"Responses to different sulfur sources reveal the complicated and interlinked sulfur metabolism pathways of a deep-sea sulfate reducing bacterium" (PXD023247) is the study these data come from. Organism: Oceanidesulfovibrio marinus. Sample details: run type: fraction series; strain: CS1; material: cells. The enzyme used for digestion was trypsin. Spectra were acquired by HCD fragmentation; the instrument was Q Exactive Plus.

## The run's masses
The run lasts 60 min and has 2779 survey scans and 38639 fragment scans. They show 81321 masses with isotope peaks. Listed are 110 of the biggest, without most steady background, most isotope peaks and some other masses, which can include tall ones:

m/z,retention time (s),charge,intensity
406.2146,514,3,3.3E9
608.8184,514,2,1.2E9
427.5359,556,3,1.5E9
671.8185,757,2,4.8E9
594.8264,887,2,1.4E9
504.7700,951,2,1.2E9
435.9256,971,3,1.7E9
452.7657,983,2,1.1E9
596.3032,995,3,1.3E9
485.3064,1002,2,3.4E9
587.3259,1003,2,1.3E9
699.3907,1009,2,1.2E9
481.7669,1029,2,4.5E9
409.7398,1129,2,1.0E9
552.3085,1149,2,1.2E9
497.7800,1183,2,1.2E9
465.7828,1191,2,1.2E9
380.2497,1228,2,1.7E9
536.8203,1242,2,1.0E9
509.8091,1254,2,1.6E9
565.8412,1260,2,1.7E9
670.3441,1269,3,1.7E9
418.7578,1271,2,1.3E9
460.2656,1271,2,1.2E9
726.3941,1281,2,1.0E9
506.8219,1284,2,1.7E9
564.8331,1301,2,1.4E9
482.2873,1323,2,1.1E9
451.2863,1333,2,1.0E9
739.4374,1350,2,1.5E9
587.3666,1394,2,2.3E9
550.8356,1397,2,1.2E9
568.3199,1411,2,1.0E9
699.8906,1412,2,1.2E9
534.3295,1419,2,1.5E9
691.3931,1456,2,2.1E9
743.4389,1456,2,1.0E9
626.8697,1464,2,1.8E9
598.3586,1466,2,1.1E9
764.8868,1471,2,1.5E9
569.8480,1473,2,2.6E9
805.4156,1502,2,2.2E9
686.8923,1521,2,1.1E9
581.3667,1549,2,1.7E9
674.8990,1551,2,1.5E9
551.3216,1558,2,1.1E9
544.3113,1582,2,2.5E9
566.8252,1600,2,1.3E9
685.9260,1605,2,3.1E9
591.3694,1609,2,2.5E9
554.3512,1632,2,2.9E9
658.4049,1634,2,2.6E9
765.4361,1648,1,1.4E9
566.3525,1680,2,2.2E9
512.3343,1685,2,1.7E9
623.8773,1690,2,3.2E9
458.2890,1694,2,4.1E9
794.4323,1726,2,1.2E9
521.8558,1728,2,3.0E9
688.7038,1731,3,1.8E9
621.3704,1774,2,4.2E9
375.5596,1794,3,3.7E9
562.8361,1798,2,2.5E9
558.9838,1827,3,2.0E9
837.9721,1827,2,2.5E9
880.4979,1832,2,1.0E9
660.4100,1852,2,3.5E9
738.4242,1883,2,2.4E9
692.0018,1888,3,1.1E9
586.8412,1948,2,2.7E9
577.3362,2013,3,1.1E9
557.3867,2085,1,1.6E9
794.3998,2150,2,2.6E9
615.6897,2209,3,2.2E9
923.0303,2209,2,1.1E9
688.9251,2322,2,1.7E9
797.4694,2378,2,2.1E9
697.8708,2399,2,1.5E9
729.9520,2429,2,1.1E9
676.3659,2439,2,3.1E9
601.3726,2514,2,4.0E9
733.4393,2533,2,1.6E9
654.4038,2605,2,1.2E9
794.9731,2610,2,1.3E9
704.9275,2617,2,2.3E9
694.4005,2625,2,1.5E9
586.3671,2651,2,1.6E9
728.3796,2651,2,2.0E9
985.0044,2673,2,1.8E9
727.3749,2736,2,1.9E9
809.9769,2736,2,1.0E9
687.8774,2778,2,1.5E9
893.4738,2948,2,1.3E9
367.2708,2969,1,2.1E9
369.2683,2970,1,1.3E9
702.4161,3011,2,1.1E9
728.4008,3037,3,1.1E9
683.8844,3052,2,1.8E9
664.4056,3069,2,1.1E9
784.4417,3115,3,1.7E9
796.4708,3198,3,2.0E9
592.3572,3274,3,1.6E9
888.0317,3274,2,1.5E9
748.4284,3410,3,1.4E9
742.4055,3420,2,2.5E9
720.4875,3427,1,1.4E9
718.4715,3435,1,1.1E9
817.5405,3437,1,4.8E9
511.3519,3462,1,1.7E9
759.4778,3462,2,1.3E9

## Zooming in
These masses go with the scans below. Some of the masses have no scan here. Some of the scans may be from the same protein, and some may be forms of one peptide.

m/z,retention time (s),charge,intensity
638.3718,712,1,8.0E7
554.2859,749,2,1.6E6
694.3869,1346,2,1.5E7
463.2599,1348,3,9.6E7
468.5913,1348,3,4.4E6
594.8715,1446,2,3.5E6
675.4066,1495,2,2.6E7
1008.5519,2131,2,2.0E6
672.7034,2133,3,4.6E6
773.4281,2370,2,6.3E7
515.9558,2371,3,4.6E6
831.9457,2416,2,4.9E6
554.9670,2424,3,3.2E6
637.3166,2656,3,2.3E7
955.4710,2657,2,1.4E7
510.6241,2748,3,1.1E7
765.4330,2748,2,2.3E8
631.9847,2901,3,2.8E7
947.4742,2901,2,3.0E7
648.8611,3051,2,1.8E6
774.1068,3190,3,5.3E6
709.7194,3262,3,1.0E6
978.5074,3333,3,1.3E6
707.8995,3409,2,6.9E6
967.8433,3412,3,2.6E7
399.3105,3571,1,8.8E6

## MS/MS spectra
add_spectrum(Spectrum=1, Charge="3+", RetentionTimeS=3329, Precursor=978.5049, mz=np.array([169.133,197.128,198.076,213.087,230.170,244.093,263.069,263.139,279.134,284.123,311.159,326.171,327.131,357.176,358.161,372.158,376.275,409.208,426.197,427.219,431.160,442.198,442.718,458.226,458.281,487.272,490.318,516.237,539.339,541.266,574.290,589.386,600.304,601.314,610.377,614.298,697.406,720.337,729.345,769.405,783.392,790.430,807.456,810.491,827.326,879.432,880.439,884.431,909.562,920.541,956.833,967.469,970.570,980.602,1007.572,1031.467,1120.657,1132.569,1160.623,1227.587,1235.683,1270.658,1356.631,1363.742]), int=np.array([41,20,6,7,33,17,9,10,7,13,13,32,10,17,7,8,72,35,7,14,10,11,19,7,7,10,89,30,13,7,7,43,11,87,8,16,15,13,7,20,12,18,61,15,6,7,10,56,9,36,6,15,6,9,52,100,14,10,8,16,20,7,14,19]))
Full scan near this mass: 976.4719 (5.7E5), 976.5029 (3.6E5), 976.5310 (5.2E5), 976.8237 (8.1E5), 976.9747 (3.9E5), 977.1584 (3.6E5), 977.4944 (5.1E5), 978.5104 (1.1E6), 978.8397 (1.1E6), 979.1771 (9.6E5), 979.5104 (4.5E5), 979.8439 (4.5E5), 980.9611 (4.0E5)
Best candidate: [+229.1629]-EGANPADM[+15.9949]PVETLQDLSLW[+31.9898]VNK[+229.1629] (prob. 90%)
Source protein: ABC transporter substrate-binding protein (E8L03_19005, A0ABX6NJW2)
Peak labels: 376.275 -> y1, 490.318 -> y2, 589.386 -> y3, 807.456 -> y4, 920.541 -> y5, 1007.572 -> y6, 1120.657 -> y7, 1235.683 -> y8, 1363.742 -> y9, 487.272 -> b3, 601.314 -> b4, 769.405 -> b6, 884.431 -> b7, 1031.467 -> b8, 1227.587 -> b10, 1356.631 -> b11, 790.430 -> y4-17, 967.469 -> b8-64, 169.133 -> internal PV-28, 197.128 -> internal PV, 244.093 -> internal QD, 263.069 -> internal DM[+15.9949], 284.123 -> internal PAD, 326.171 -> internal PVE, 357.176 -> internal LQD, 427.219 -> internal PVET, 431.160 -> internal PADM[+15.9949], 458.226 -> internal TLQD, 230.170 -> cleaved tag

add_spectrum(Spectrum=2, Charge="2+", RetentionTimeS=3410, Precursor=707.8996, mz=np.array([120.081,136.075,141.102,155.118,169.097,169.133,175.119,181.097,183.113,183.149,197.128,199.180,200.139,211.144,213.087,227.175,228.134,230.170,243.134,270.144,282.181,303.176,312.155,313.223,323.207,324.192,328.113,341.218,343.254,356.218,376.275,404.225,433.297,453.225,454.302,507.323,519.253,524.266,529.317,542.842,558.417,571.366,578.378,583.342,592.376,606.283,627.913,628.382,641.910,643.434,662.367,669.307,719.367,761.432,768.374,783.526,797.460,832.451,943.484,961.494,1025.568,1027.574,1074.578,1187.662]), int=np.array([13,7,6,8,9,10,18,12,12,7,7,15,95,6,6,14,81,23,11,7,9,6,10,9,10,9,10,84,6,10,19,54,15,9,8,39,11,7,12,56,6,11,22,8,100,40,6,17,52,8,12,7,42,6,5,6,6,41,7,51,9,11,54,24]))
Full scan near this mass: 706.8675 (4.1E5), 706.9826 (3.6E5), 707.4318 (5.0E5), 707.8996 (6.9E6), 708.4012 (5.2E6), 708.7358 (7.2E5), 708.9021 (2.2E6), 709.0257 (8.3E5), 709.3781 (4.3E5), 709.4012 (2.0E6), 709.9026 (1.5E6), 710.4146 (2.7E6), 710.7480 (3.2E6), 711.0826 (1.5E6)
Best candidate: NLLLELLSDTGAR (prob. 99%)
Source protein: NAD(P)-dependent oxidoreductase (DQK91_14375, A0A6P1ZEQ8)
Peak labels: 175.119 -> y1, 303.176 -> y3, 404.225 -> y4, 519.253 -> y5, 606.283 -> y6, 719.367 -> y7, 832.451 -> y8, 961.494 -> y9, 1074.578 -> y10, 1187.662 -> y11, 228.134 -> b2, 341.218 -> b3, 454.302 -> b4, 583.342 -> b5, 943.484 -> y9-18, 323.207 -> b3-18, 324.192 -> b3-17, 200.139 -> a2, 313.223 -> a3, 199.180 -> internal LL-28, 227.175 -> internal LL, 243.134 -> internal LE, 356.218 -> internal LLE

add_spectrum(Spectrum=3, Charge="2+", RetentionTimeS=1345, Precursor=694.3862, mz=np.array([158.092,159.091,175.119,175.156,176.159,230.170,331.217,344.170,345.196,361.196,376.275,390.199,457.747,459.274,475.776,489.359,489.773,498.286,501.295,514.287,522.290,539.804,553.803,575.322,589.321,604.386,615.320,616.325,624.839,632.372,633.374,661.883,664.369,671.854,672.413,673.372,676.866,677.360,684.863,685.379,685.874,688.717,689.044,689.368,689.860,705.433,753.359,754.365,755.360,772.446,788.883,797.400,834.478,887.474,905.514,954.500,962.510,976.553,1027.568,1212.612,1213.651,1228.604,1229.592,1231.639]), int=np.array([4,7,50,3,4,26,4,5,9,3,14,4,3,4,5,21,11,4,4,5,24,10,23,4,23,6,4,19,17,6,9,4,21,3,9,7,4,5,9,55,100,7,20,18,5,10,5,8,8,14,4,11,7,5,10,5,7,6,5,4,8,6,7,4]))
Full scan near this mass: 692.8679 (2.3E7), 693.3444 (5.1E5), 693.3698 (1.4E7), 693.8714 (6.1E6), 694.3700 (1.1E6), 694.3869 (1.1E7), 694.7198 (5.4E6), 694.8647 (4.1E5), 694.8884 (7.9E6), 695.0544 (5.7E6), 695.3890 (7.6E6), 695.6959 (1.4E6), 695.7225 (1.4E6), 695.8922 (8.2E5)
Best candidate: [+229.1629]-DRDQAVLWR (prob. 99%)
Source protein: Iron-sulfur cluster carrier protein (DQK91_06910, A0A6P1ZIJ5)
Peak labels: 175.119 -> y1, 361.196 -> y2, 772.446 -> y6, 887.474 -> y7, 522.290 -> y8(2+), 345.196 -> b1, 501.295 -> b2, 616.325 -> b3, 457.747 -> b6(2+), 1027.568 -> b7, 514.287 -> b7(2+), 1213.651 -> b8, 158.092 -> y1-17, 344.170 -> y2-17, 797.400 -> b5-18, 685.379 -> prec-18(2+), 685.874 -> prec-17(2+), 159.091 -> imm(W), 230.170 -> cleaved tag

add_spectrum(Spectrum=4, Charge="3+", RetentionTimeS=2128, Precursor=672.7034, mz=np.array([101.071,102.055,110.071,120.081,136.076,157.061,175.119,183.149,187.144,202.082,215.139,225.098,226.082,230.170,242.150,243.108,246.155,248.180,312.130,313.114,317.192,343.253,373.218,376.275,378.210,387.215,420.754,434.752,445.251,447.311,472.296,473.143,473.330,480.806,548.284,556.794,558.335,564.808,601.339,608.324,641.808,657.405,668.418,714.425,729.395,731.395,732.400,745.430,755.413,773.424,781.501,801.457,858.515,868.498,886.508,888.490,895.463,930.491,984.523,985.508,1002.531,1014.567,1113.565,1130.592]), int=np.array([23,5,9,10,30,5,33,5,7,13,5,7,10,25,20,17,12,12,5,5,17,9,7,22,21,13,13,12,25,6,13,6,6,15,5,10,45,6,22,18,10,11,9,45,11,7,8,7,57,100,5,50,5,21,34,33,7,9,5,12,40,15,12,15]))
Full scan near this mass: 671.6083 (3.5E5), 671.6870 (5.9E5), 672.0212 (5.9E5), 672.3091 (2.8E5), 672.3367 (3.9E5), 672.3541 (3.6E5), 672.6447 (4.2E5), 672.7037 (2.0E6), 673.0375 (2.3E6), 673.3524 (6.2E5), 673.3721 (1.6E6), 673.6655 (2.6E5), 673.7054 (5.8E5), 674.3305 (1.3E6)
Best candidate: [+229.1629]-LEEATIQNSSGVLQAAR (prob. 99%)
Source protein: ABC transporter substrate-binding protein (E8L03_19005, A0ABX6NJW2)
Peak labels: 175.119 -> y1, 246.155 -> y2, 317.192 -> y3, 445.251 -> y4, 558.335 -> y5, 657.405 -> y6, 714.425 -> y7, 801.457 -> y8, 888.490 -> y9, 1002.531 -> y10, 1130.592 -> y11, 343.253 -> b1, 472.296 -> b2, 601.339 -> b3, 773.424 -> b5, 886.508 -> b6, 1014.567 -> b7, 984.523 -> y10-18, 985.508 -> y10-17, 1113.565 -> y11-17, 556.794 -> y11-18(2+), 755.413 -> b5-18, 868.498 -> b6-18, 745.430 -> a5, 858.515 -> a6, 187.144 -> internal TI-28, 202.082 -> internal NS, 215.139 -> internal TI, 242.150 -> internal IQ, 243.108 -> internal QN, 101.071 -> imm(Q), 102.055 -> imm(E), 230.170 -> cleaved tag

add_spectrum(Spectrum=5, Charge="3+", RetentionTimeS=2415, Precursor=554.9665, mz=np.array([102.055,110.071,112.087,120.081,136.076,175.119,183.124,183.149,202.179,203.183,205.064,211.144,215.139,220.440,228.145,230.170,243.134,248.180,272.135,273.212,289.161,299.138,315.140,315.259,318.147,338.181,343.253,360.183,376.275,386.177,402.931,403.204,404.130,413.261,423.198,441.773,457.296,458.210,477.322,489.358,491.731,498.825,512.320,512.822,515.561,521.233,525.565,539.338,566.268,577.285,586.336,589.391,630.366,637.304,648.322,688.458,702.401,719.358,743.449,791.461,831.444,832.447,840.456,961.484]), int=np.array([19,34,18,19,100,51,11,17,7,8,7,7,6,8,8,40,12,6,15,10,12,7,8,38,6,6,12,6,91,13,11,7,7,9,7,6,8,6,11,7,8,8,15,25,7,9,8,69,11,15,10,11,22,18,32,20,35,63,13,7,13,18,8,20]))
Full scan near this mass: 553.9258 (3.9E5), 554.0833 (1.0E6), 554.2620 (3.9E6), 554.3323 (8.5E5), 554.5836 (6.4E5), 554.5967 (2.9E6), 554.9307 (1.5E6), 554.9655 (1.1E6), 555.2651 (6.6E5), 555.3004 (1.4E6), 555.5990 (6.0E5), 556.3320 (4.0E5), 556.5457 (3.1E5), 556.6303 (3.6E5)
Best candidate: [+229.1629]-SMEAALEYYK[+229.1629] (prob. 99%)
Source protein: NAD(P)-dependent oxidoreductase (DQK91_14375, A0A6P1ZEQ8)
Peak labels: 376.275 -> y1, 539.338 -> y2, 702.401 -> y3, 831.444 -> y4, 577.285 -> b3, 648.322 -> b4, 719.358 -> b5, 832.447 -> b6, 961.484 -> b7, 102.055 -> imm(E), 136.076 -> imm(Y), 230.170 -> cleaved tag

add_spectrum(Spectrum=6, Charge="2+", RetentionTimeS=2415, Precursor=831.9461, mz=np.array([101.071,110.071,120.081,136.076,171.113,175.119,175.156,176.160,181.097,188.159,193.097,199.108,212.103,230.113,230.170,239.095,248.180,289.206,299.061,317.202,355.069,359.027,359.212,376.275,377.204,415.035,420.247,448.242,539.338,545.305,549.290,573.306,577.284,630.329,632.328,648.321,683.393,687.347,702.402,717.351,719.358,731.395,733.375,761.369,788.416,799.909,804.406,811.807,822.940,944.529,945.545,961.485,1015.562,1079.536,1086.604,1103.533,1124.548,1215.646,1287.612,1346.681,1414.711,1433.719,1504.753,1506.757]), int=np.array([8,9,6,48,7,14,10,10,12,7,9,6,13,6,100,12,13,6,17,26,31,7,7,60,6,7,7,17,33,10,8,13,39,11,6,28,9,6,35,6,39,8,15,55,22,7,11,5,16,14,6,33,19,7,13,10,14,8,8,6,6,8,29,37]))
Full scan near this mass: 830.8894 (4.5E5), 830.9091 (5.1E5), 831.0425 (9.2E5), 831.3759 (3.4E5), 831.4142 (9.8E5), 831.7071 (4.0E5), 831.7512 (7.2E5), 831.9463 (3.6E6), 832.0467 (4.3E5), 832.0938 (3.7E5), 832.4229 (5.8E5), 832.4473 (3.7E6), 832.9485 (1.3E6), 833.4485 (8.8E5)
Same neutral mass as scan 5, at another charge and at about the same time. The peaks in common include that scan's b3, b4, b5, b7, y1, y2 and y3.
Best candidate: [+229.1629]-SMEAALEYYK[+229.1629] (prob. 99%)
Source protein: NAD(P)-dependent oxidoreductase (DQK91_14375, A0A6P1ZEQ8)
Peak labels: 376.275 -> y1, 539.338 -> y2, 702.402 -> y3, 944.529 -> y5, 1015.562 -> y6, 1086.604 -> y7, 1215.646 -> y8, 1346.681 -> y9, 317.202 -> b1, 448.242 -> b2, 577.284 -> b3, 648.321 -> b4, 719.358 -> b5, 961.485 -> b7, 1124.548 -> b8, 1287.612 -> b9, 289.206 -> a1, 420.247 -> a2, 549.290 -> a3, 822.940 -> prec-18(2+), 136.076 -> imm(Y), 230.170 -> cleaved tag

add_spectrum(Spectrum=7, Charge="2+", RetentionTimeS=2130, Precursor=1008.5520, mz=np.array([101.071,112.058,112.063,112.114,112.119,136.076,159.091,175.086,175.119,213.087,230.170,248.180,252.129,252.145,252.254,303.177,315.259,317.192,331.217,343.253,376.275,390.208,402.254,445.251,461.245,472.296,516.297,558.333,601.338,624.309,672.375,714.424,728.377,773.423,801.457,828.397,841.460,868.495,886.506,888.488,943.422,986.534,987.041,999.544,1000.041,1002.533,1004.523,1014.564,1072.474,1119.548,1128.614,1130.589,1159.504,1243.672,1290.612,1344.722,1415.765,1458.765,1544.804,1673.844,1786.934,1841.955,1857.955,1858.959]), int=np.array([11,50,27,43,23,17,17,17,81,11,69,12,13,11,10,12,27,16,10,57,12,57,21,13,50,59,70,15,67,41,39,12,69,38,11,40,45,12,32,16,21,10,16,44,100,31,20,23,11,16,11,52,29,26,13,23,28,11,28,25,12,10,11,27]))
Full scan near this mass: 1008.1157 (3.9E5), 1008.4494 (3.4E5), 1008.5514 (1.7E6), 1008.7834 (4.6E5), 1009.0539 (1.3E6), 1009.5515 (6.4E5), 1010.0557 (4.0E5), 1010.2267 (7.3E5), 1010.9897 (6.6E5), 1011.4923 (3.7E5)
Same neutral mass as scan 4, in a different charge state and at about the same time. The peaks in common include scan 4's y3, y4, y5, y7, y8, y9, y10 and y11.
Best candidate: [+229.1629]-LEEATIQNSSGVLQAAR (prob. 99%)
Source protein: ABC transporter substrate-binding protein (E8L03_19005, A0ABX6NJW2)
Peak labels: 175.119 -> y1, 317.192 -> y3, 445.251 -> y4, 558.333 -> y5, 714.424 -> y7, 801.457 -> y8, 888.488 -> y9, 1002.533 -> y10, 1130.589 -> y11, 1243.672 -> y12, 1344.722 -> y13, 1415.765 -> y14, 1544.804 -> y15, 1673.844 -> y16, 343.253 -> b1, 472.296 -> b2, 601.338 -> b3, 672.375 -> b4, 773.423 -> b5, 886.506 -> b6, 1014.564 -> b7, 1128.614 -> b8, 1458.765 -> b12, 868.495 -> b6-18, 315.259 -> a1, 999.544 -> prec-18(2+), 1000.041 -> prec-17(2+), 101.071 -> imm(Q), 230.170 -> cleaved tag

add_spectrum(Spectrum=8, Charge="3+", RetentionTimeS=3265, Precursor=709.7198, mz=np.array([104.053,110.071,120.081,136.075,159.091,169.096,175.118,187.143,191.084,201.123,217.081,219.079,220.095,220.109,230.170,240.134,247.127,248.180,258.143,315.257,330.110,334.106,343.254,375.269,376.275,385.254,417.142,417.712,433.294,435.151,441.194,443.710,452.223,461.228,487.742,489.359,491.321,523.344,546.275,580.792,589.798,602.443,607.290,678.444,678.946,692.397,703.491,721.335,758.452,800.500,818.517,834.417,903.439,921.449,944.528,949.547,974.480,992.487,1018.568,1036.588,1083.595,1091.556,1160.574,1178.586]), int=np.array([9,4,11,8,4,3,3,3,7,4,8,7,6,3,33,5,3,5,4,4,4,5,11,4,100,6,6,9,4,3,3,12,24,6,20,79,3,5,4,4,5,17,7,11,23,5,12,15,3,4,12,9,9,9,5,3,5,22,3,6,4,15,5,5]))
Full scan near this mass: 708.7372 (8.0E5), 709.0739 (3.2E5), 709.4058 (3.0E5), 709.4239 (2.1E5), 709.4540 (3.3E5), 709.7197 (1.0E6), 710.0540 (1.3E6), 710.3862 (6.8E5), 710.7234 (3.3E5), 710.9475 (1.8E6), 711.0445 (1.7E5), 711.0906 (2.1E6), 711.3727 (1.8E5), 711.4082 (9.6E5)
Best candidate: [+229.1629]-FN[+0.9840]DNLSAVSMDTLLK[+229.1629] (prob. 90%)
Source protein: Iron-sulfur cluster carrier protein (DQK91_06910, A0A6P1ZIJ5)
Peak labels: 376.275 -> y1, 489.359 -> y2, 602.443 -> y3, 703.491 -> y4, 818.517 -> y5, 1036.588 -> y7, 607.290 -> b3, 721.335 -> b4, 834.417 -> b5, 921.449 -> b6, 992.487 -> b7, 1091.556 -> b8, 1178.586 -> b9, 800.500 -> y5-18, 903.439 -> b6-18, 974.480 -> b7-18, 1160.574 -> b9-18, 191.084 -> internal SM-28, 201.123 -> internal LS, 217.081 -> internal DT, 219.079 -> internal SM, 240.134 -> internal SAV-18, 258.143 -> internal SAV, 334.106 -> internal SMD, 435.151 -> internal SMDT, 104.053 -> imm(M), 120.081 -> imm(F), 230.170 -> cleaved tag

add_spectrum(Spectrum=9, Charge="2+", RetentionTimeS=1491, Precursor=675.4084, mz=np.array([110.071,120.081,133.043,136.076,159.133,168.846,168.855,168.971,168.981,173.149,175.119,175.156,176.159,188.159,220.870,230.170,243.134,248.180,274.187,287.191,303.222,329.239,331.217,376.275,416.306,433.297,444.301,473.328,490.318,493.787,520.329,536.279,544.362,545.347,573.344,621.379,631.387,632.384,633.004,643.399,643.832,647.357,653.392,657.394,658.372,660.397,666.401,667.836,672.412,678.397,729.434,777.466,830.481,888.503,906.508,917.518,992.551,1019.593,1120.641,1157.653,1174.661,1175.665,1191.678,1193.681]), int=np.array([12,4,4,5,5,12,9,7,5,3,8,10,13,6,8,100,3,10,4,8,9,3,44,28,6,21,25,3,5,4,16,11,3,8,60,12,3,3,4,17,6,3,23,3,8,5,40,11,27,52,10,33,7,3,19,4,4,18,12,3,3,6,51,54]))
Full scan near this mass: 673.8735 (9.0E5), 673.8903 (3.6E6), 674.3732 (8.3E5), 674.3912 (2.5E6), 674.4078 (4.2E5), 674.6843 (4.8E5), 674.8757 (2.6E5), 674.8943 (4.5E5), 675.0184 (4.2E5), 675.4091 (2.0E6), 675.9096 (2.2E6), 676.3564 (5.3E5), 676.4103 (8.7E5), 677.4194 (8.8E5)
Best candidate: [+229.1629]-TLEVGTSGK[+229.1629] (prob. 99%)
Source protein: NAD(P)-dependent oxidoreductase (DQK91_14375, A0A6P1ZEQ8)
Peak labels: 376.275 -> y1, 433.297 -> y2, 520.329 -> y3, 621.379 -> y4, 678.397 -> y5, 777.466 -> y6, 906.508 -> y7, 1019.593 -> y8, 331.217 -> b1, 444.301 -> b2, 573.344 -> b3, 672.412 -> b4, 729.434 -> b5, 830.481 -> b6, 917.518 -> b7, 888.503 -> y7-18, 303.222 -> a1, 416.306 -> a2, 545.347 -> a3, 666.401 -> prec-18(2+), 243.134 -> internal LE, 230.170 -> cleaved tag

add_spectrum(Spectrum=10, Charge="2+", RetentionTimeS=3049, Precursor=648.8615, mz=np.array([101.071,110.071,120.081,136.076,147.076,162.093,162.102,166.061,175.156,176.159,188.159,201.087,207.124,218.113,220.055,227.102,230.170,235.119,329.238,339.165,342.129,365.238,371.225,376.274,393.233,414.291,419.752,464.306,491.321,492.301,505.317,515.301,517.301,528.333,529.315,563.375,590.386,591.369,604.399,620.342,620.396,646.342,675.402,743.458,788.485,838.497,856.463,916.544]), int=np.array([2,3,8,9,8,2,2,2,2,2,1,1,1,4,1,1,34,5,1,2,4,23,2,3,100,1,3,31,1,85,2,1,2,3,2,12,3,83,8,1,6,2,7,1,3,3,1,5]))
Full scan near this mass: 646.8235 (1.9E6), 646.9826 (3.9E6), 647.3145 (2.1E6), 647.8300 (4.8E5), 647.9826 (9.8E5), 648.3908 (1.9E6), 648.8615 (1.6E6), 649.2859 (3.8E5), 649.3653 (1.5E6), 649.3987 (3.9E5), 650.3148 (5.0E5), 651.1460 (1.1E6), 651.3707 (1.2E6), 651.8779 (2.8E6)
Best candidate: [+229.1629]-AINFLQYAQ (prob. 90%)
Source protein: Iron-sulfur cluster carrier protein (DQK91_06910, A0A6P1ZIJ5)
Peak labels: 147.076 -> y1, 218.113 -> y2, 414.291 -> b2, 528.333 -> b3, 675.402 -> b4, 788.485 -> b5, 916.544 -> b6, 201.087 -> y2-17, 101.071 -> imm(Q), 120.081 -> imm(F), 136.076 -> imm(Y), 230.170 -> cleaved tag

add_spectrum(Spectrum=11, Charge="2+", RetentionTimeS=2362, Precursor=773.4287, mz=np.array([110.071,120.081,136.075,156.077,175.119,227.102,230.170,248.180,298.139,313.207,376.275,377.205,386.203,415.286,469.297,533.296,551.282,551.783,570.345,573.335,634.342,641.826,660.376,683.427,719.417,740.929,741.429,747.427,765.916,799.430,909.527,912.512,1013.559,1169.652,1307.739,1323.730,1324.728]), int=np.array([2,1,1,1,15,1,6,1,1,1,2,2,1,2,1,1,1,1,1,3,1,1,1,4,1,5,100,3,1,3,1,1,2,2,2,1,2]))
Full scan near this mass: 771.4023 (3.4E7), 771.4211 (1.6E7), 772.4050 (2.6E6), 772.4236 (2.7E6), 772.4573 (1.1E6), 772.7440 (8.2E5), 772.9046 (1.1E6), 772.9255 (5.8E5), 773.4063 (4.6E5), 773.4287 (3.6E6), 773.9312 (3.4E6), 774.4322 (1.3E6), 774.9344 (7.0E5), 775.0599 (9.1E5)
Best candidate: [+229.1629]-M[+15.9949]GVTIPEAVLDR (prob. 99%)
Source protein: ABC transporter substrate-binding protein (E8L03_19005, A0ABX6NJW2)
Peak labels: 175.119 -> y1, 573.335 -> y5, 799.430 -> y7, 912.512 -> y8, 1013.559 -> y9, 1169.652 -> y11, 377.205 -> b1, 533.296 -> b3, 634.342 -> b4, 747.427 -> b5, 386.203 -> y3-17, 469.297 -> b3-64, 570.345 -> b4-64, 683.427 -> b5-64, 909.527 -> b7-64, 1307.739 -> b11-64, 741.429 -> prec-64(2+), 230.170 -> cleaved tag

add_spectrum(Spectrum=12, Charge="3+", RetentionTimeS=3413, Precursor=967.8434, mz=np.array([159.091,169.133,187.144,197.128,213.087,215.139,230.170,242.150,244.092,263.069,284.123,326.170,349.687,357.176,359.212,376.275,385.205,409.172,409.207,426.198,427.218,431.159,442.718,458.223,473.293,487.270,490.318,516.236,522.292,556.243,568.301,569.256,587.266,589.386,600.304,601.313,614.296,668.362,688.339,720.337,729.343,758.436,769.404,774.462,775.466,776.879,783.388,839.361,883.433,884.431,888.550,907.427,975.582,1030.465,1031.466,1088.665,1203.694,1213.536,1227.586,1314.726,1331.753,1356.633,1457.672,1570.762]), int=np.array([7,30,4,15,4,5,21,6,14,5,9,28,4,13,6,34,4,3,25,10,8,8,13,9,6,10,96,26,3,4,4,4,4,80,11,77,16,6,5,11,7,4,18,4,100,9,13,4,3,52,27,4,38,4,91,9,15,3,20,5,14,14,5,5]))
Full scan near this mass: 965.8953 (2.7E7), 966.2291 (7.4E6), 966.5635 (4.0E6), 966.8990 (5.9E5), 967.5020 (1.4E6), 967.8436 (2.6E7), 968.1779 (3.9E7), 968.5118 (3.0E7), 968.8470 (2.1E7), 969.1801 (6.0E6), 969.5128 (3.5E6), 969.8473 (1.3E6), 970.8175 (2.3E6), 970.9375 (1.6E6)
Compared with scan 1, the neutral mass is about 31.98 Da lighter. Recurring here: scan 1's b6, b7, b8, b10, b11, y1, y2 and y3. Moved by the same mass: scan 1's y4 to 775.466, y5 to 888.550, y6 to 975.582, y7 to 1088.665, y8 to 1203.694.
Best candidate: [+229.1629]-EGANPADM[+15.9949]PVETLQDLSLWVNK[+229.1629] (prob. 99%)
Source protein: ABC transporter substrate-binding protein (E8L03_19005, A0ABX6NJW2)
Peak labels: 376.275 -> y1, 490.318 -> y2, 589.386 -> y3, 775.466 -> y4, 888.550 -> y5, 975.582 -> y6, 1088.665 -> y7, 1203.694 -> y8, 1331.753 -> y9, 359.212 -> b1, 487.270 -> b3, 601.313 -> b4, 769.404 -> b6, 884.431 -> b7, 1031.466 -> b8, 1227.586 -> b10, 1356.633 -> b11, 1457.672 -> b12, 1570.762 -> b13, 473.293 -> y2-17, 758.436 -> y4-17, 1314.726 -> y9-17, 169.133 -> internal PV-28, 187.144 -> internal TL-28, 197.128 -> internal PV, 215.139 -> internal TL, 242.150 -> internal LQ, 244.092 -> internal QD, 263.069 -> internal DM[+15.9949], 284.123 -> internal PAD, 326.170 -> internal PVE, 357.176 -> internal LQD, 427.218 -> internal PVET, 431.159 -> internal PADM[+15.9949], 458.223 -> internal TLQD, 668.362 -> internal PVETLQ, 159.091 -> imm(W), 230.170 -> cleaved tag

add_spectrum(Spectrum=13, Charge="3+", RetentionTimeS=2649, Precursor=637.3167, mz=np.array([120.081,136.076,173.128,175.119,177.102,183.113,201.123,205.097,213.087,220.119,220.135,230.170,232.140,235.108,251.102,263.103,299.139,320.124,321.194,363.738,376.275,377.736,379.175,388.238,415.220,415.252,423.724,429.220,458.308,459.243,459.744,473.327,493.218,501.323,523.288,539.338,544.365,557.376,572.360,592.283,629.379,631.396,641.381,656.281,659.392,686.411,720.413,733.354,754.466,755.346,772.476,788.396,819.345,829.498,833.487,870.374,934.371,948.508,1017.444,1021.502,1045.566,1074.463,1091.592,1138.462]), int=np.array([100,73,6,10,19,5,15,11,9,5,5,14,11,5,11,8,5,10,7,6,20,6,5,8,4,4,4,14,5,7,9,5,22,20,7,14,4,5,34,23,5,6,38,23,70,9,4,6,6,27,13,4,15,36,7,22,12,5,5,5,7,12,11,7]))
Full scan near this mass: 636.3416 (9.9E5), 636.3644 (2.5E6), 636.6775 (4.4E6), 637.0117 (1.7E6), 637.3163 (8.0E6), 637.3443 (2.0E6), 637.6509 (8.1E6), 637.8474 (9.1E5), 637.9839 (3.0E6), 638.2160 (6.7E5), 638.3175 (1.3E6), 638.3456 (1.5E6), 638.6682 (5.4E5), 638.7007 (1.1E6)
Best candidate: [+229.1629]-GTLASLGFDYYNM[+15.9949]GR (prob. 99%)
Source protein: ABC transporter substrate-binding protein (E8L03_19005, A0ABX6NJW2)
Peak labels: 175.119 -> y1, 232.140 -> y2, 379.175 -> y3, 493.218 -> y4, 656.281 -> y5, 819.345 -> y6, 934.371 -> y7, 1138.462 -> y9, 388.238 -> b2, 501.323 -> b3, 572.360 -> b4, 659.392 -> b5, 772.476 -> b6, 829.498 -> b7, 1091.592 -> b9, 429.220 -> y4-64, 592.283 -> y5-64, 755.346 -> y6-64, 870.374 -> y7-64, 1017.444 -> y8-64, 1074.463 -> y9-64, 641.381 -> b5-18, 754.466 -> b6-18, 473.327 -> a3, 544.365 -> a4, 631.396 -> a5, 173.128 -> internal SL-28, 177.102 -> internal GF-28, 183.113 -> internal SL-18, 201.123 -> internal SL, 205.097 -> internal GF, 235.108 -> internal FD-28, 263.103 -> internal FD, 320.124 -> internal GFD, 120.081 -> imm(F), 136.076 -> imm(Y), 230.170 -> cleaved tag

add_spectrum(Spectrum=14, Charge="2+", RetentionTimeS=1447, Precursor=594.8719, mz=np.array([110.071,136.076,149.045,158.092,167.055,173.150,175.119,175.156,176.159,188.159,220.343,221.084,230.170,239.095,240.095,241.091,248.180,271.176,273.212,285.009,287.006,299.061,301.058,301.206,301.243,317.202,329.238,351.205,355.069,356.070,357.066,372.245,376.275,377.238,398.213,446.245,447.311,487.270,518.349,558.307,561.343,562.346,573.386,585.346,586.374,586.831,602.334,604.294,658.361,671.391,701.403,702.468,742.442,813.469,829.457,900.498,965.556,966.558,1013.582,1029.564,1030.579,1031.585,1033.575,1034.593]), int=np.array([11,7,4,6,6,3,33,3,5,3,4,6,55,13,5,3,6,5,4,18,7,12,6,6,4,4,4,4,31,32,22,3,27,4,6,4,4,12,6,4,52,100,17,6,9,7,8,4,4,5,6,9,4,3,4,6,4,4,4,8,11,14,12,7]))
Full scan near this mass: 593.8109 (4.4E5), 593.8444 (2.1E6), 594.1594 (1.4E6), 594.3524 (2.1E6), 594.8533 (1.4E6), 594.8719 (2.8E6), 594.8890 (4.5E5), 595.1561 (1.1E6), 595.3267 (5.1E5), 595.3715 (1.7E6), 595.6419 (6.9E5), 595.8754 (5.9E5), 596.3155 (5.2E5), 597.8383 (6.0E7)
Best candidate: [+229.1629]-AEQAIAK[+229.1629] (prob. 40%) or [+229.1629]-AEQIAAK[+229.1629] (prob. 15%) or [+229.1629]-AAEVAAAK[+229.1629] (prob. 10%)
Source protein: Phage portal protein (DQK91_05960, A0A6P1ZHZ3), if the peptide is right
Peak labels, taking the likeliest candidate: 376.275 -> y1, 447.311 -> y2, 301.206 -> b1, 558.307 -> b3, 813.469 -> b6, 273.212 -> a1, 230.170 -> cleaved tag

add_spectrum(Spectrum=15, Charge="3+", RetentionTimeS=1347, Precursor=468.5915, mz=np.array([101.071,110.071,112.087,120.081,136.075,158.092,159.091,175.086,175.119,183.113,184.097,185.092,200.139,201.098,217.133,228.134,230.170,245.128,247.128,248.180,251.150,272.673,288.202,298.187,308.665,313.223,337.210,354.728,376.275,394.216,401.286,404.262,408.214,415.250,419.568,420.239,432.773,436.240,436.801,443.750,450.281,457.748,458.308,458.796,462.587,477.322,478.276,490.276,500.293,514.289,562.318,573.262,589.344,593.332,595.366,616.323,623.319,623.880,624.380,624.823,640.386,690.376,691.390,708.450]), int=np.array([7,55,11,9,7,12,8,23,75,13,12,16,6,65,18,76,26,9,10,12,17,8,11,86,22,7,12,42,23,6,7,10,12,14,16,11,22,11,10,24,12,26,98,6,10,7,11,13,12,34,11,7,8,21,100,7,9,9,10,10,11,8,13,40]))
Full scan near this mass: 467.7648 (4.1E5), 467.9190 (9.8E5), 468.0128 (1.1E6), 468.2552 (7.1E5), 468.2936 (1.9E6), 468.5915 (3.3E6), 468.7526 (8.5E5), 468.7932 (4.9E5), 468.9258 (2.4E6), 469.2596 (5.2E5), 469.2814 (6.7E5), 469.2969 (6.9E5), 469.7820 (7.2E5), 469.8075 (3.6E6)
Relative to scan 3, this peptide measures about 15.99 Da heavier. Shared peaks include scan 3's b3, b6(2+), b7(2+) and y1.
Best candidate: [+229.1629]-DRDQAVLW[+15.9949]R (prob. 90%)
Source protein: Iron-sulfur cluster carrier protein (DQK91_06910, A0A6P1ZIJ5)
Peak labels: 175.119 -> y1, 490.276 -> y3, 589.344 -> y4, 251.150 -> b2(2+), 616.323 -> b3, 308.665 -> b3(2+), 408.214 -> b5(2+), 457.748 -> b6(2+), 514.289 -> b7(2+), 158.092 -> y1-17, 462.587 -> prec-18(3+), 101.071 -> imm(Q), 112.087 -> imm(R-17), 159.091 -> imm(W), 230.170 -> cleaved tag

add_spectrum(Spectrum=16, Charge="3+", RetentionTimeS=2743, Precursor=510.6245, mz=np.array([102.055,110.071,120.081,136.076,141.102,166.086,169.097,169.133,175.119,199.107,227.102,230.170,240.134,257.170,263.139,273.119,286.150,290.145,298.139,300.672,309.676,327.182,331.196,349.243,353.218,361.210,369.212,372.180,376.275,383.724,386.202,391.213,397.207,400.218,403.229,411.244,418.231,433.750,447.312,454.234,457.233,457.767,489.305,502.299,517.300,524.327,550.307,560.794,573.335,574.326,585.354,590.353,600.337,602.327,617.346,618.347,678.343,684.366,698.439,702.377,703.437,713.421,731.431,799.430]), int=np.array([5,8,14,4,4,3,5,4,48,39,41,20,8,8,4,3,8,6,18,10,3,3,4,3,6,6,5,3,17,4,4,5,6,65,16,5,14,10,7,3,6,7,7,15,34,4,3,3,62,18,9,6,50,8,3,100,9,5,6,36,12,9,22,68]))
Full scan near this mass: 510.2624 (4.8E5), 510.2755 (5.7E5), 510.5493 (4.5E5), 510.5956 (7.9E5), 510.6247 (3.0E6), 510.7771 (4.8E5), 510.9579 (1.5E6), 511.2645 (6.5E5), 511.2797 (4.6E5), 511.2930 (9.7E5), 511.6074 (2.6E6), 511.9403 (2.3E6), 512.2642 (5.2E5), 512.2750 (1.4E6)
Relative to scan 11, the neutral mass is about 15.99 Da lighter. Shared peaks include scan 11's y1, y5 and y7. Moved by the same mass: scan 11's b1 to 361.210, b3 to 517.300, b4 to 618.347, b5 to 731.431.
Best candidate: [+229.1629]-MGVTIPEAVLDR (prob. 99%)
Source protein: ABC transporter substrate-binding protein (E8L03_19005, A0ABX6NJW2)
Peak labels: 175.119 -> y1, 290.145 -> y2, 403.229 -> y3, 502.299 -> y4, 573.335 -> y5, 702.377 -> y6, 799.430 -> y7, 400.218 -> y7(2+), 361.210 -> b1, 418.231 -> b2, 517.300 -> b3, 618.347 -> b4, 731.431 -> b5, 273.119 -> y2-17, 386.202 -> y3-17, 684.366 -> y6-18, 391.213 -> y7-18(2+), 600.337 -> b4-18, 713.421 -> b5-18, 489.305 -> a3, 590.353 -> a4, 703.437 -> a5, 199.107 -> internal PE-28, 227.102 -> internal PE, 298.139 -> internal PEA, 397.207 -> internal PEAV, 102.055 -> imm(E), 230.170 -> cleaved tag

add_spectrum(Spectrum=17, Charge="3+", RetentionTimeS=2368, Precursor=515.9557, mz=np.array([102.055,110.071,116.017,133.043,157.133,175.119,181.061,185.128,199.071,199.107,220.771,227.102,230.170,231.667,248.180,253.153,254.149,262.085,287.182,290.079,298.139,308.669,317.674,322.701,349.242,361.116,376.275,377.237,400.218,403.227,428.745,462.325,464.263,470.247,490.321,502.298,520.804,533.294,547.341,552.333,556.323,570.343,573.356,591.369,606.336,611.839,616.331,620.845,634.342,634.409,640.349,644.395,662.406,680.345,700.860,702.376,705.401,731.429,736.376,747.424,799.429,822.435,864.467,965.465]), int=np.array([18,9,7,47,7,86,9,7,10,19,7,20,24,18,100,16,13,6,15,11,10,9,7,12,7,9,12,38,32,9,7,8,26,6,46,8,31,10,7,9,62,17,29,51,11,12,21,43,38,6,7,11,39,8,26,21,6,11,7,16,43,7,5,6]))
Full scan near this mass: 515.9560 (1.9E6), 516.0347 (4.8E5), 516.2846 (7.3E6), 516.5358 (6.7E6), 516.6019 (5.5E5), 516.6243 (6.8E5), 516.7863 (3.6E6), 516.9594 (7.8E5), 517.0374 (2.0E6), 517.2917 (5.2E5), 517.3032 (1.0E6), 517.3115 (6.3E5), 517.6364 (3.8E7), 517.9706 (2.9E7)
Same neutral mass as scan 11, in a different charge state and at about the same time. Shared peaks include that scan's b3, b4, b5, y1 and y7.
Best candidate: [+229.1629]-M[+15.9949]GVTIPEAVLDR (prob. 99%)
Source protein: ABC transporter substrate-binding protein (E8L03_19005, A0ABX6NJW2)
Peak labels: 175.119 -> y1, 403.227 -> y3, 502.298 -> y4, 702.376 -> y6, 799.429 -> y7, 400.218 -> y7(2+), 533.294 -> b3, 634.342 -> b4, 747.424 -> b5, 570.343 -> b4-64, 616.331 -> b4-18, 298.139 -> internal PEA, 102.055 -> imm(E), 230.170 -> cleaved tag

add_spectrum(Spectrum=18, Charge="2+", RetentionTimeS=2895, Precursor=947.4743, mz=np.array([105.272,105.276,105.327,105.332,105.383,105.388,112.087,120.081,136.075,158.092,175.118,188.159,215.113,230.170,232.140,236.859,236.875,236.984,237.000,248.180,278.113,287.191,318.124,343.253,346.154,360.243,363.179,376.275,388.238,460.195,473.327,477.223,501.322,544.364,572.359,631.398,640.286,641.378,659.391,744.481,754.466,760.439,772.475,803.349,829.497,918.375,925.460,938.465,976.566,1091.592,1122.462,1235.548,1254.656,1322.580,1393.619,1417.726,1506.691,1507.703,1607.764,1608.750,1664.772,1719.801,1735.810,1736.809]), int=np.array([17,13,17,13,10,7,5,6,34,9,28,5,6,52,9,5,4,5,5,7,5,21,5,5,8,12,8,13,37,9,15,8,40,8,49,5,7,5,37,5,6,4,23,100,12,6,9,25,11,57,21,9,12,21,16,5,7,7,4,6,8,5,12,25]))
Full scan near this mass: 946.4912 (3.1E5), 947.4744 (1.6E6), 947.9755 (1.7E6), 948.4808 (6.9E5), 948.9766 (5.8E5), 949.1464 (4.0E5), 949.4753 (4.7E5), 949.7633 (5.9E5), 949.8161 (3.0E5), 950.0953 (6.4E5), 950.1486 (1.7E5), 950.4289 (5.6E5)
Relative to scan 13, this peptide measures about 15.99 Da lighter. Recurring here: that scan's b3, b4, b5, b6, b7, b9, y1 and y2. Moved by the same mass: scan 13's y3 to 363.179, y4 to 477.223, y5 to 640.286, y6 to 803.349, y7 to 918.375.
Best candidate: [+229.1629]-GTLASLGFDYYNMGR (prob. 99%)
Source protein: ABC transporter substrate-binding protein (E8L03_19005, A0ABX6NJW2)
Peak labels: 175.118 -> y1, 232.140 -> y2, 363.179 -> y3, 477.223 -> y4, 640.286 -> y5, 803.349 -> y6, 918.375 -> y7, 1122.462 -> y9, 1235.548 -> y10, 1322.580 -> y11, 1393.619 -> y12, 1506.691 -> y13, 287.191 -> b1, 388.238 -> b2, 501.322 -> b3, 572.359 -> b4, 659.391 -> b5, 772.475 -> b6, 829.497 -> b7, 976.566 -> b8, 1091.592 -> b9, 1254.656 -> b10, 1417.726 -> b11, 158.092 -> y1-17, 215.113 -> y2-17, 346.154 -> y3-17, 460.195 -> y4-17, 641.378 -> b5-18, 754.466 -> b6-18, 360.243 -> a2, 473.327 -> a3, 544.364 -> a4, 631.398 -> a5, 744.481 -> a6, 938.465 -> prec-18(2+), 278.113 -> internal YN, 112.087 -> imm(R-17), 120.081 -> imm(F), 136.075 -> imm(Y), 230.170 -> cleaved tag, 1507.703 -> y13 iso1

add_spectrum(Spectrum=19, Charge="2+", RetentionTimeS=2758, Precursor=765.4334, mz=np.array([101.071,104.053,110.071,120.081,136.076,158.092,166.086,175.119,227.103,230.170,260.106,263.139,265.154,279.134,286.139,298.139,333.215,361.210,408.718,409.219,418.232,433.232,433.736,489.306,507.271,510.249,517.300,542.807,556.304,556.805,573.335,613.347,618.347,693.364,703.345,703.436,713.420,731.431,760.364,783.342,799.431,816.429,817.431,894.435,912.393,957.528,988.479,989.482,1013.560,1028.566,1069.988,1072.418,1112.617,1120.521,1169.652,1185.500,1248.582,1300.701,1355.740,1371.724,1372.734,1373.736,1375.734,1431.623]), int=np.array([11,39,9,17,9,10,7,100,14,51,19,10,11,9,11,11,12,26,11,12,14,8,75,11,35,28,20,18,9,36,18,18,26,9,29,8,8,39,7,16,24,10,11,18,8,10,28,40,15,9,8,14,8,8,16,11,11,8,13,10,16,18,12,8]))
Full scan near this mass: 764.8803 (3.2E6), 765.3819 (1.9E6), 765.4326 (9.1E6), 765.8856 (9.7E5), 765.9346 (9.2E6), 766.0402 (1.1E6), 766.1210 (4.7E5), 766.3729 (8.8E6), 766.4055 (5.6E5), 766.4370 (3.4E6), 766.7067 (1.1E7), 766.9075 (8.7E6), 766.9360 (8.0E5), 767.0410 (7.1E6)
The same neutral mass as scan 16, in a different charge state and at about the same time. Recurring here: that scan's b1, b2, b3, b4, b5, y1, y5 and y7.
Best candidate: [+229.1629]-MGVTIPEAVLDR (prob. 99%)
Source protein: ABC transporter substrate-binding protein (E8L03_19005, A0ABX6NJW2)
Peak labels: 175.119 -> y1, 573.335 -> y5, 799.431 -> y7, 1013.560 -> y9, 1169.652 -> y11, 361.210 -> b1, 418.232 -> b2, 517.300 -> b3, 618.347 -> b4, 731.431 -> b5, 957.528 -> b7, 1028.566 -> b8, 1355.740 -> b11, 158.092 -> y1-17, 556.304 -> y5-17, 713.420 -> b5-18, 333.215 -> a1, 489.306 -> a3, 703.436 -> a5, 298.139 -> internal PEA, 104.053 -> imm(M), 230.170 -> cleaved tag

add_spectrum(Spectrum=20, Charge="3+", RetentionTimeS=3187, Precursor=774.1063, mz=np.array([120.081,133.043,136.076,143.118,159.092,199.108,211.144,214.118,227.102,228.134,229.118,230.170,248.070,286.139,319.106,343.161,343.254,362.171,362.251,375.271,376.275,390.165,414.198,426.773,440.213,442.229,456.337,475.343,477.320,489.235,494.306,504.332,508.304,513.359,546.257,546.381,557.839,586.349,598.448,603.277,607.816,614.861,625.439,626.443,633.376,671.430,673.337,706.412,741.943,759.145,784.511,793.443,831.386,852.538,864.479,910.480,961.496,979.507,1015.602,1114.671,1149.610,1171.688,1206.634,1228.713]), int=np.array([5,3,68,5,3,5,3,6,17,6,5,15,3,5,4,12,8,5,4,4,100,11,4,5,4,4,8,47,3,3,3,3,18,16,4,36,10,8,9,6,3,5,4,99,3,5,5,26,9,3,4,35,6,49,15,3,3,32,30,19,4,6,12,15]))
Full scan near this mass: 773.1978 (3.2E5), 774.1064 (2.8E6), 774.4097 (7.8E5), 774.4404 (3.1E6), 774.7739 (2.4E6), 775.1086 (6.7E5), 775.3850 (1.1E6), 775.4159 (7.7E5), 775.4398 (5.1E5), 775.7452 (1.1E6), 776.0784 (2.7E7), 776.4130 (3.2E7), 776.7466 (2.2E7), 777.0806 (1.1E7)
Best candidate: [+229.1629]-IIGIPEYVGGIDASC[+57.0215]AVK[+229.1629] (prob. 99%)
Source protein: NAD(P)-dependent oxidoreductase (DQK91_14375, A0A6P1ZEQ8)
Peak labels: 376.275 -> y1, 475.343 -> y2, 546.381 -> y3, 706.412 -> y4, 793.443 -> y5, 864.479 -> y6, 979.507 -> y7, 1149.610 -> y9, 1206.634 -> y10, 343.254 -> b1, 456.337 -> b2, 513.359 -> b3, 626.443 -> b4, 852.538 -> b6, 1015.602 -> b7, 1114.671 -> b8, 1171.688 -> b9, 1228.713 -> b10, 961.496 -> y7-18, 598.448 -> a4, 199.108 -> internal PE-28, 211.144 -> internal IP, 214.118 -> internal VGG, 227.102 -> internal PE, 228.134 -> internal GGI, 229.118 -> internal ID, 248.070 -> internal SC[+57.0215], 286.139 -> internal GID, 319.106 -> internal ASC[+57.0215], 343.161 -> internal GGID, 390.165 -> internal PEY, 489.235 -> internal PEYV, 546.257 -> internal PEYVG, 603.277 -> internal PEYVGG, 133.043 -> imm(C(cam)), 136.076 -> imm(Y), 230.170 -> cleaved tag

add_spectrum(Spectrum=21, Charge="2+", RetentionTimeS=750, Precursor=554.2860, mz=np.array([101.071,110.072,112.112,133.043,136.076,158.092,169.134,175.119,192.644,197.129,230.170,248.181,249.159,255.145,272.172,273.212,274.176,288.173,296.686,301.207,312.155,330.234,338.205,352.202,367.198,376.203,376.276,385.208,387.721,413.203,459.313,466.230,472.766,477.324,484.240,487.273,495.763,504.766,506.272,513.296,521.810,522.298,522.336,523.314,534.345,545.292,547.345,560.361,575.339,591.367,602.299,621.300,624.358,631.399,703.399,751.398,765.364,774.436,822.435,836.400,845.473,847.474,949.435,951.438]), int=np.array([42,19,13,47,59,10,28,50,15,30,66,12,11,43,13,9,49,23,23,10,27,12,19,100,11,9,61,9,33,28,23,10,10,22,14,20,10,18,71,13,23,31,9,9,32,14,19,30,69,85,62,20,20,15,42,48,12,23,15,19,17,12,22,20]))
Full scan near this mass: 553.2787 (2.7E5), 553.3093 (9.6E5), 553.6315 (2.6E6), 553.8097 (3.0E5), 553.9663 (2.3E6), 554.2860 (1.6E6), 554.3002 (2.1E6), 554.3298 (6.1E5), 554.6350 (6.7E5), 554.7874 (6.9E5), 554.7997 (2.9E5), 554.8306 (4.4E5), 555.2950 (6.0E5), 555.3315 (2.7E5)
Best candidate: [+229.1629]-AADDYAPR (prob. 99%)
Source protein: NAD(P)-dependent oxidoreductase (DQK91_14375, A0A6P1ZEQ8)
Peak labels: 175.119 -> y1, 272.172 -> y2, 506.272 -> y4, 621.300 -> y5, 301.207 -> b1, 487.273 -> b3, 602.299 -> b4, 765.364 -> b5, 836.400 -> b6, 158.092 -> y1-17, 255.145 -> y2-17, 273.212 -> a1, 136.076 -> imm(Y), 230.170 -> cleaved tag

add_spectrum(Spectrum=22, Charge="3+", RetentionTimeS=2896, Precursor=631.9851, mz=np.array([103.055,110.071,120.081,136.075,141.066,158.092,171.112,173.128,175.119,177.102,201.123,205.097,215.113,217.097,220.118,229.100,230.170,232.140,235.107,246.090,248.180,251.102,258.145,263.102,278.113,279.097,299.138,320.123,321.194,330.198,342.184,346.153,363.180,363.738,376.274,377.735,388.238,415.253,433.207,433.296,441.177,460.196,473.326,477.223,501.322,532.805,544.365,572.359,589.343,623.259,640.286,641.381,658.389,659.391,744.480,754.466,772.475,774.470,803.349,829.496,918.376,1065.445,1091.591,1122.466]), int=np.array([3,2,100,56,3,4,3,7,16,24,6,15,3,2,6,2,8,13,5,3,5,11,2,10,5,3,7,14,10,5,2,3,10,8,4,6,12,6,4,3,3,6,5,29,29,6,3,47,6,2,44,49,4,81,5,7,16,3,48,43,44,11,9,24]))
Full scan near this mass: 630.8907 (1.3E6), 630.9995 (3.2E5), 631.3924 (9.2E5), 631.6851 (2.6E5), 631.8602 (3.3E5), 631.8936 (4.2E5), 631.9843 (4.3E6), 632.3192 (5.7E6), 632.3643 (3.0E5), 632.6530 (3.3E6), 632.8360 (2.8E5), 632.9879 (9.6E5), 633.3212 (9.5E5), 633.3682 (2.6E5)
The same neutral mass as scan 18, in a different charge state and at about the same time. Shared peaks include that scan's y1, y2, y3, y4, y5, y6, y7 and y9.
Best candidate: [+229.1629]-GTLASLGFDYYNMGR (prob. 99%)
Source protein: ABC transporter substrate-binding protein (E8L03_19005, A0ABX6NJW2)
Peak labels: 175.119 -> y1, 232.140 -> y2, 363.180 -> y3, 477.223 -> y4, 640.286 -> y5, 803.349 -> y6, 918.376 -> y7, 1065.445 -> y8, 1122.466 -> y9, 388.238 -> b2, 501.322 -> b3, 572.359 -> b4, 659.391 -> b5, 772.475 -> b6, 829.496 -> b7, 1091.591 -> b9, 158.092 -> y1-17, 215.113 -> y2-17, 346.153 -> y3-17, 460.196 -> y4-17, 623.259 -> y5-17, 641.381 -> b5-18, 754.466 -> b6-18, 473.326 -> a3, 544.365 -> a4, 744.480 -> a6, 171.112 -> internal LG, 173.128 -> internal SL-28, 177.102 -> internal GF-28, 201.123 -> internal SL, 205.097 -> internal GF, 235.107 -> internal FD-28, 246.090 -> internal NM, 251.102 -> internal DY-28, 258.145 -> internal SLG, 263.102 -> internal FD, 278.113 -> internal YN, 279.097 -> internal DY, 320.123 -> internal GFD, 433.207 -> internal LGFD, 441.177 -> internal YYN, 120.081 -> imm(F), 136.075 -> imm(Y), 230.170 -> cleaved tag

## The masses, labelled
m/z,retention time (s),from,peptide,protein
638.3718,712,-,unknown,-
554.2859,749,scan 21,[+229.1629]-AADDYAPR,NAD(P)-dependent oxidoreductase (A0A6P1ZEQ8)
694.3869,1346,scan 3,[+229.1629]-DRDQAVLWR,Iron-sulfur cluster carrier protein (A0A6P1ZIJ5)
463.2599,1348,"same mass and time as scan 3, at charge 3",[+229.1629]-DRDQAVLWR,Iron-sulfur cluster carrier protein (A0A6P1ZIJ5)
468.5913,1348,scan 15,[+229.1629]-DRDQAVLW[+15.9949]R,Iron-sulfur cluster carrier protein (A0A6P1ZIJ5)
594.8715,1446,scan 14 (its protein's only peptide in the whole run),[+229.1629]-AEQAIAK[+229.1629] (only a guess),"Phage portal protein (A0A6P1ZHZ3), if the peptide is right (rests on one peptide)"
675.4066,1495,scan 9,[+229.1629]-TLEVGTSGK[+229.1629],NAD(P)-dependent oxidoreductase (A0A6P1ZEQ8)
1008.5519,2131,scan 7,[+229.1629]-LEEATIQNSSGVLQAAR,ABC transporter substrate-binding protein (A0ABX6NJW2)
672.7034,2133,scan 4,[+229.1629]-LEEATIQNSSGVLQAAR,ABC transporter substrate-binding protein (A0ABX6NJW2)
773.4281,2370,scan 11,[+229.1629]-M[+15.9949]GVTIPEAVLDR,ABC transporter substrate-binding protein (A0ABX6NJW2)
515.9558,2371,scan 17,[+229.1629]-M[+15.9949]GVTIPEAVLDR,ABC transporter substrate-binding protein (A0ABX6NJW2)
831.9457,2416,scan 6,[+229.1629]-SMEAALEYYK[+229.1629],NAD(P)-dependent oxidoreductase (A0A6P1ZEQ8)
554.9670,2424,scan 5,[+229.1629]-SMEAALEYYK[+229.1629],NAD(P)-dependent oxidoreductase (A0A6P1ZEQ8)
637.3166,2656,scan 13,[+229.1629]-GTLASLGFDYYNM[+15.9949]GR,ABC transporter substrate-binding protein (A0ABX6NJW2)
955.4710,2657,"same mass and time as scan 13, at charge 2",[+229.1629]-GTLASLGFDYYNM[+15.9949]GR,ABC transporter substrate-binding protein (A0ABX6NJW2)
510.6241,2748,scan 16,[+229.1629]-MGVTIPEAVLDR,ABC transporter substrate-binding protein (A0ABX6NJW2)
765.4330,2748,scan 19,[+229.1629]-MGVTIPEAVLDR,ABC transporter substrate-binding protein (A0ABX6NJW2)
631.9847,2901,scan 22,[+229.1629]-GTLASLGFDYYNMGR,ABC transporter substrate-binding protein (A0ABX6NJW2)
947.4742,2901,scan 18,[+229.1629]-GTLASLGFDYYNMGR,ABC transporter substrate-binding protein (A0ABX6NJW2)
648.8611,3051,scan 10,[+229.1629]-AINFLQYAQ,Iron-sulfur cluster carrier protein (A0A6P1ZIJ5)
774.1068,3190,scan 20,[+229.1629]-IIGIPEYVGGIDASC[+57.0215]AVK[+229.1629],NAD(P)-dependent oxidoreductase (A0A6P1ZEQ8)
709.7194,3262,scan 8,[+229.1629]-FN[+0.9840]DNLSAVSMDTLLK[+229.1629],Iron-sulfur cluster carrier protein (A0A6P1ZIJ5)
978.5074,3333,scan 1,[+229.1629]-EGANPADM[+15.9949]PVETLQDLSLW[+31.9898]VNK[+229.1629],ABC transporter substrate-binding protein (A0ABX6NJW2)
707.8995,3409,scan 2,NLLLELLSDTGAR,NAD(P)-dependent oxidoreductase (A0A6P1ZEQ8)
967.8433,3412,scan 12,[+229.1629]-EGANPADM[+15.9949]PVETLQDLSLWVNK[+229.1629],ABC transporter substrate-binding protein (A0ABX6NJW2)
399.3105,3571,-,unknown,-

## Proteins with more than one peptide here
- Scans 1, 4, 7, 11, 12, 13, 16, 17, 18, 19 and 22: 4 peptides of ABC transporter substrate-binding protein (E8L03_19005, A0ABX6NJW2). These scans cover residues 184-200, 246-260, 272-293 and 299-310 of its 316 residues.
- Scans 2, 5, 6, 9, 20 and 21: 5 peptides of NAD(P)-dependent oxidoreductase (DQK91_14375, A0A6P1ZEQ8). These scans cover residues 39-47, 153-170, 199-211, 223-230 and 256-265 of its 286 residues.
- Scans 3, 8, 10 and 15: 3 peptides of Iron-sulfur cluster carrier protein (DQK91_06910, A0A6P1ZIJ5). These scans cover residues 102-125 and 189-197 of its 294 residues.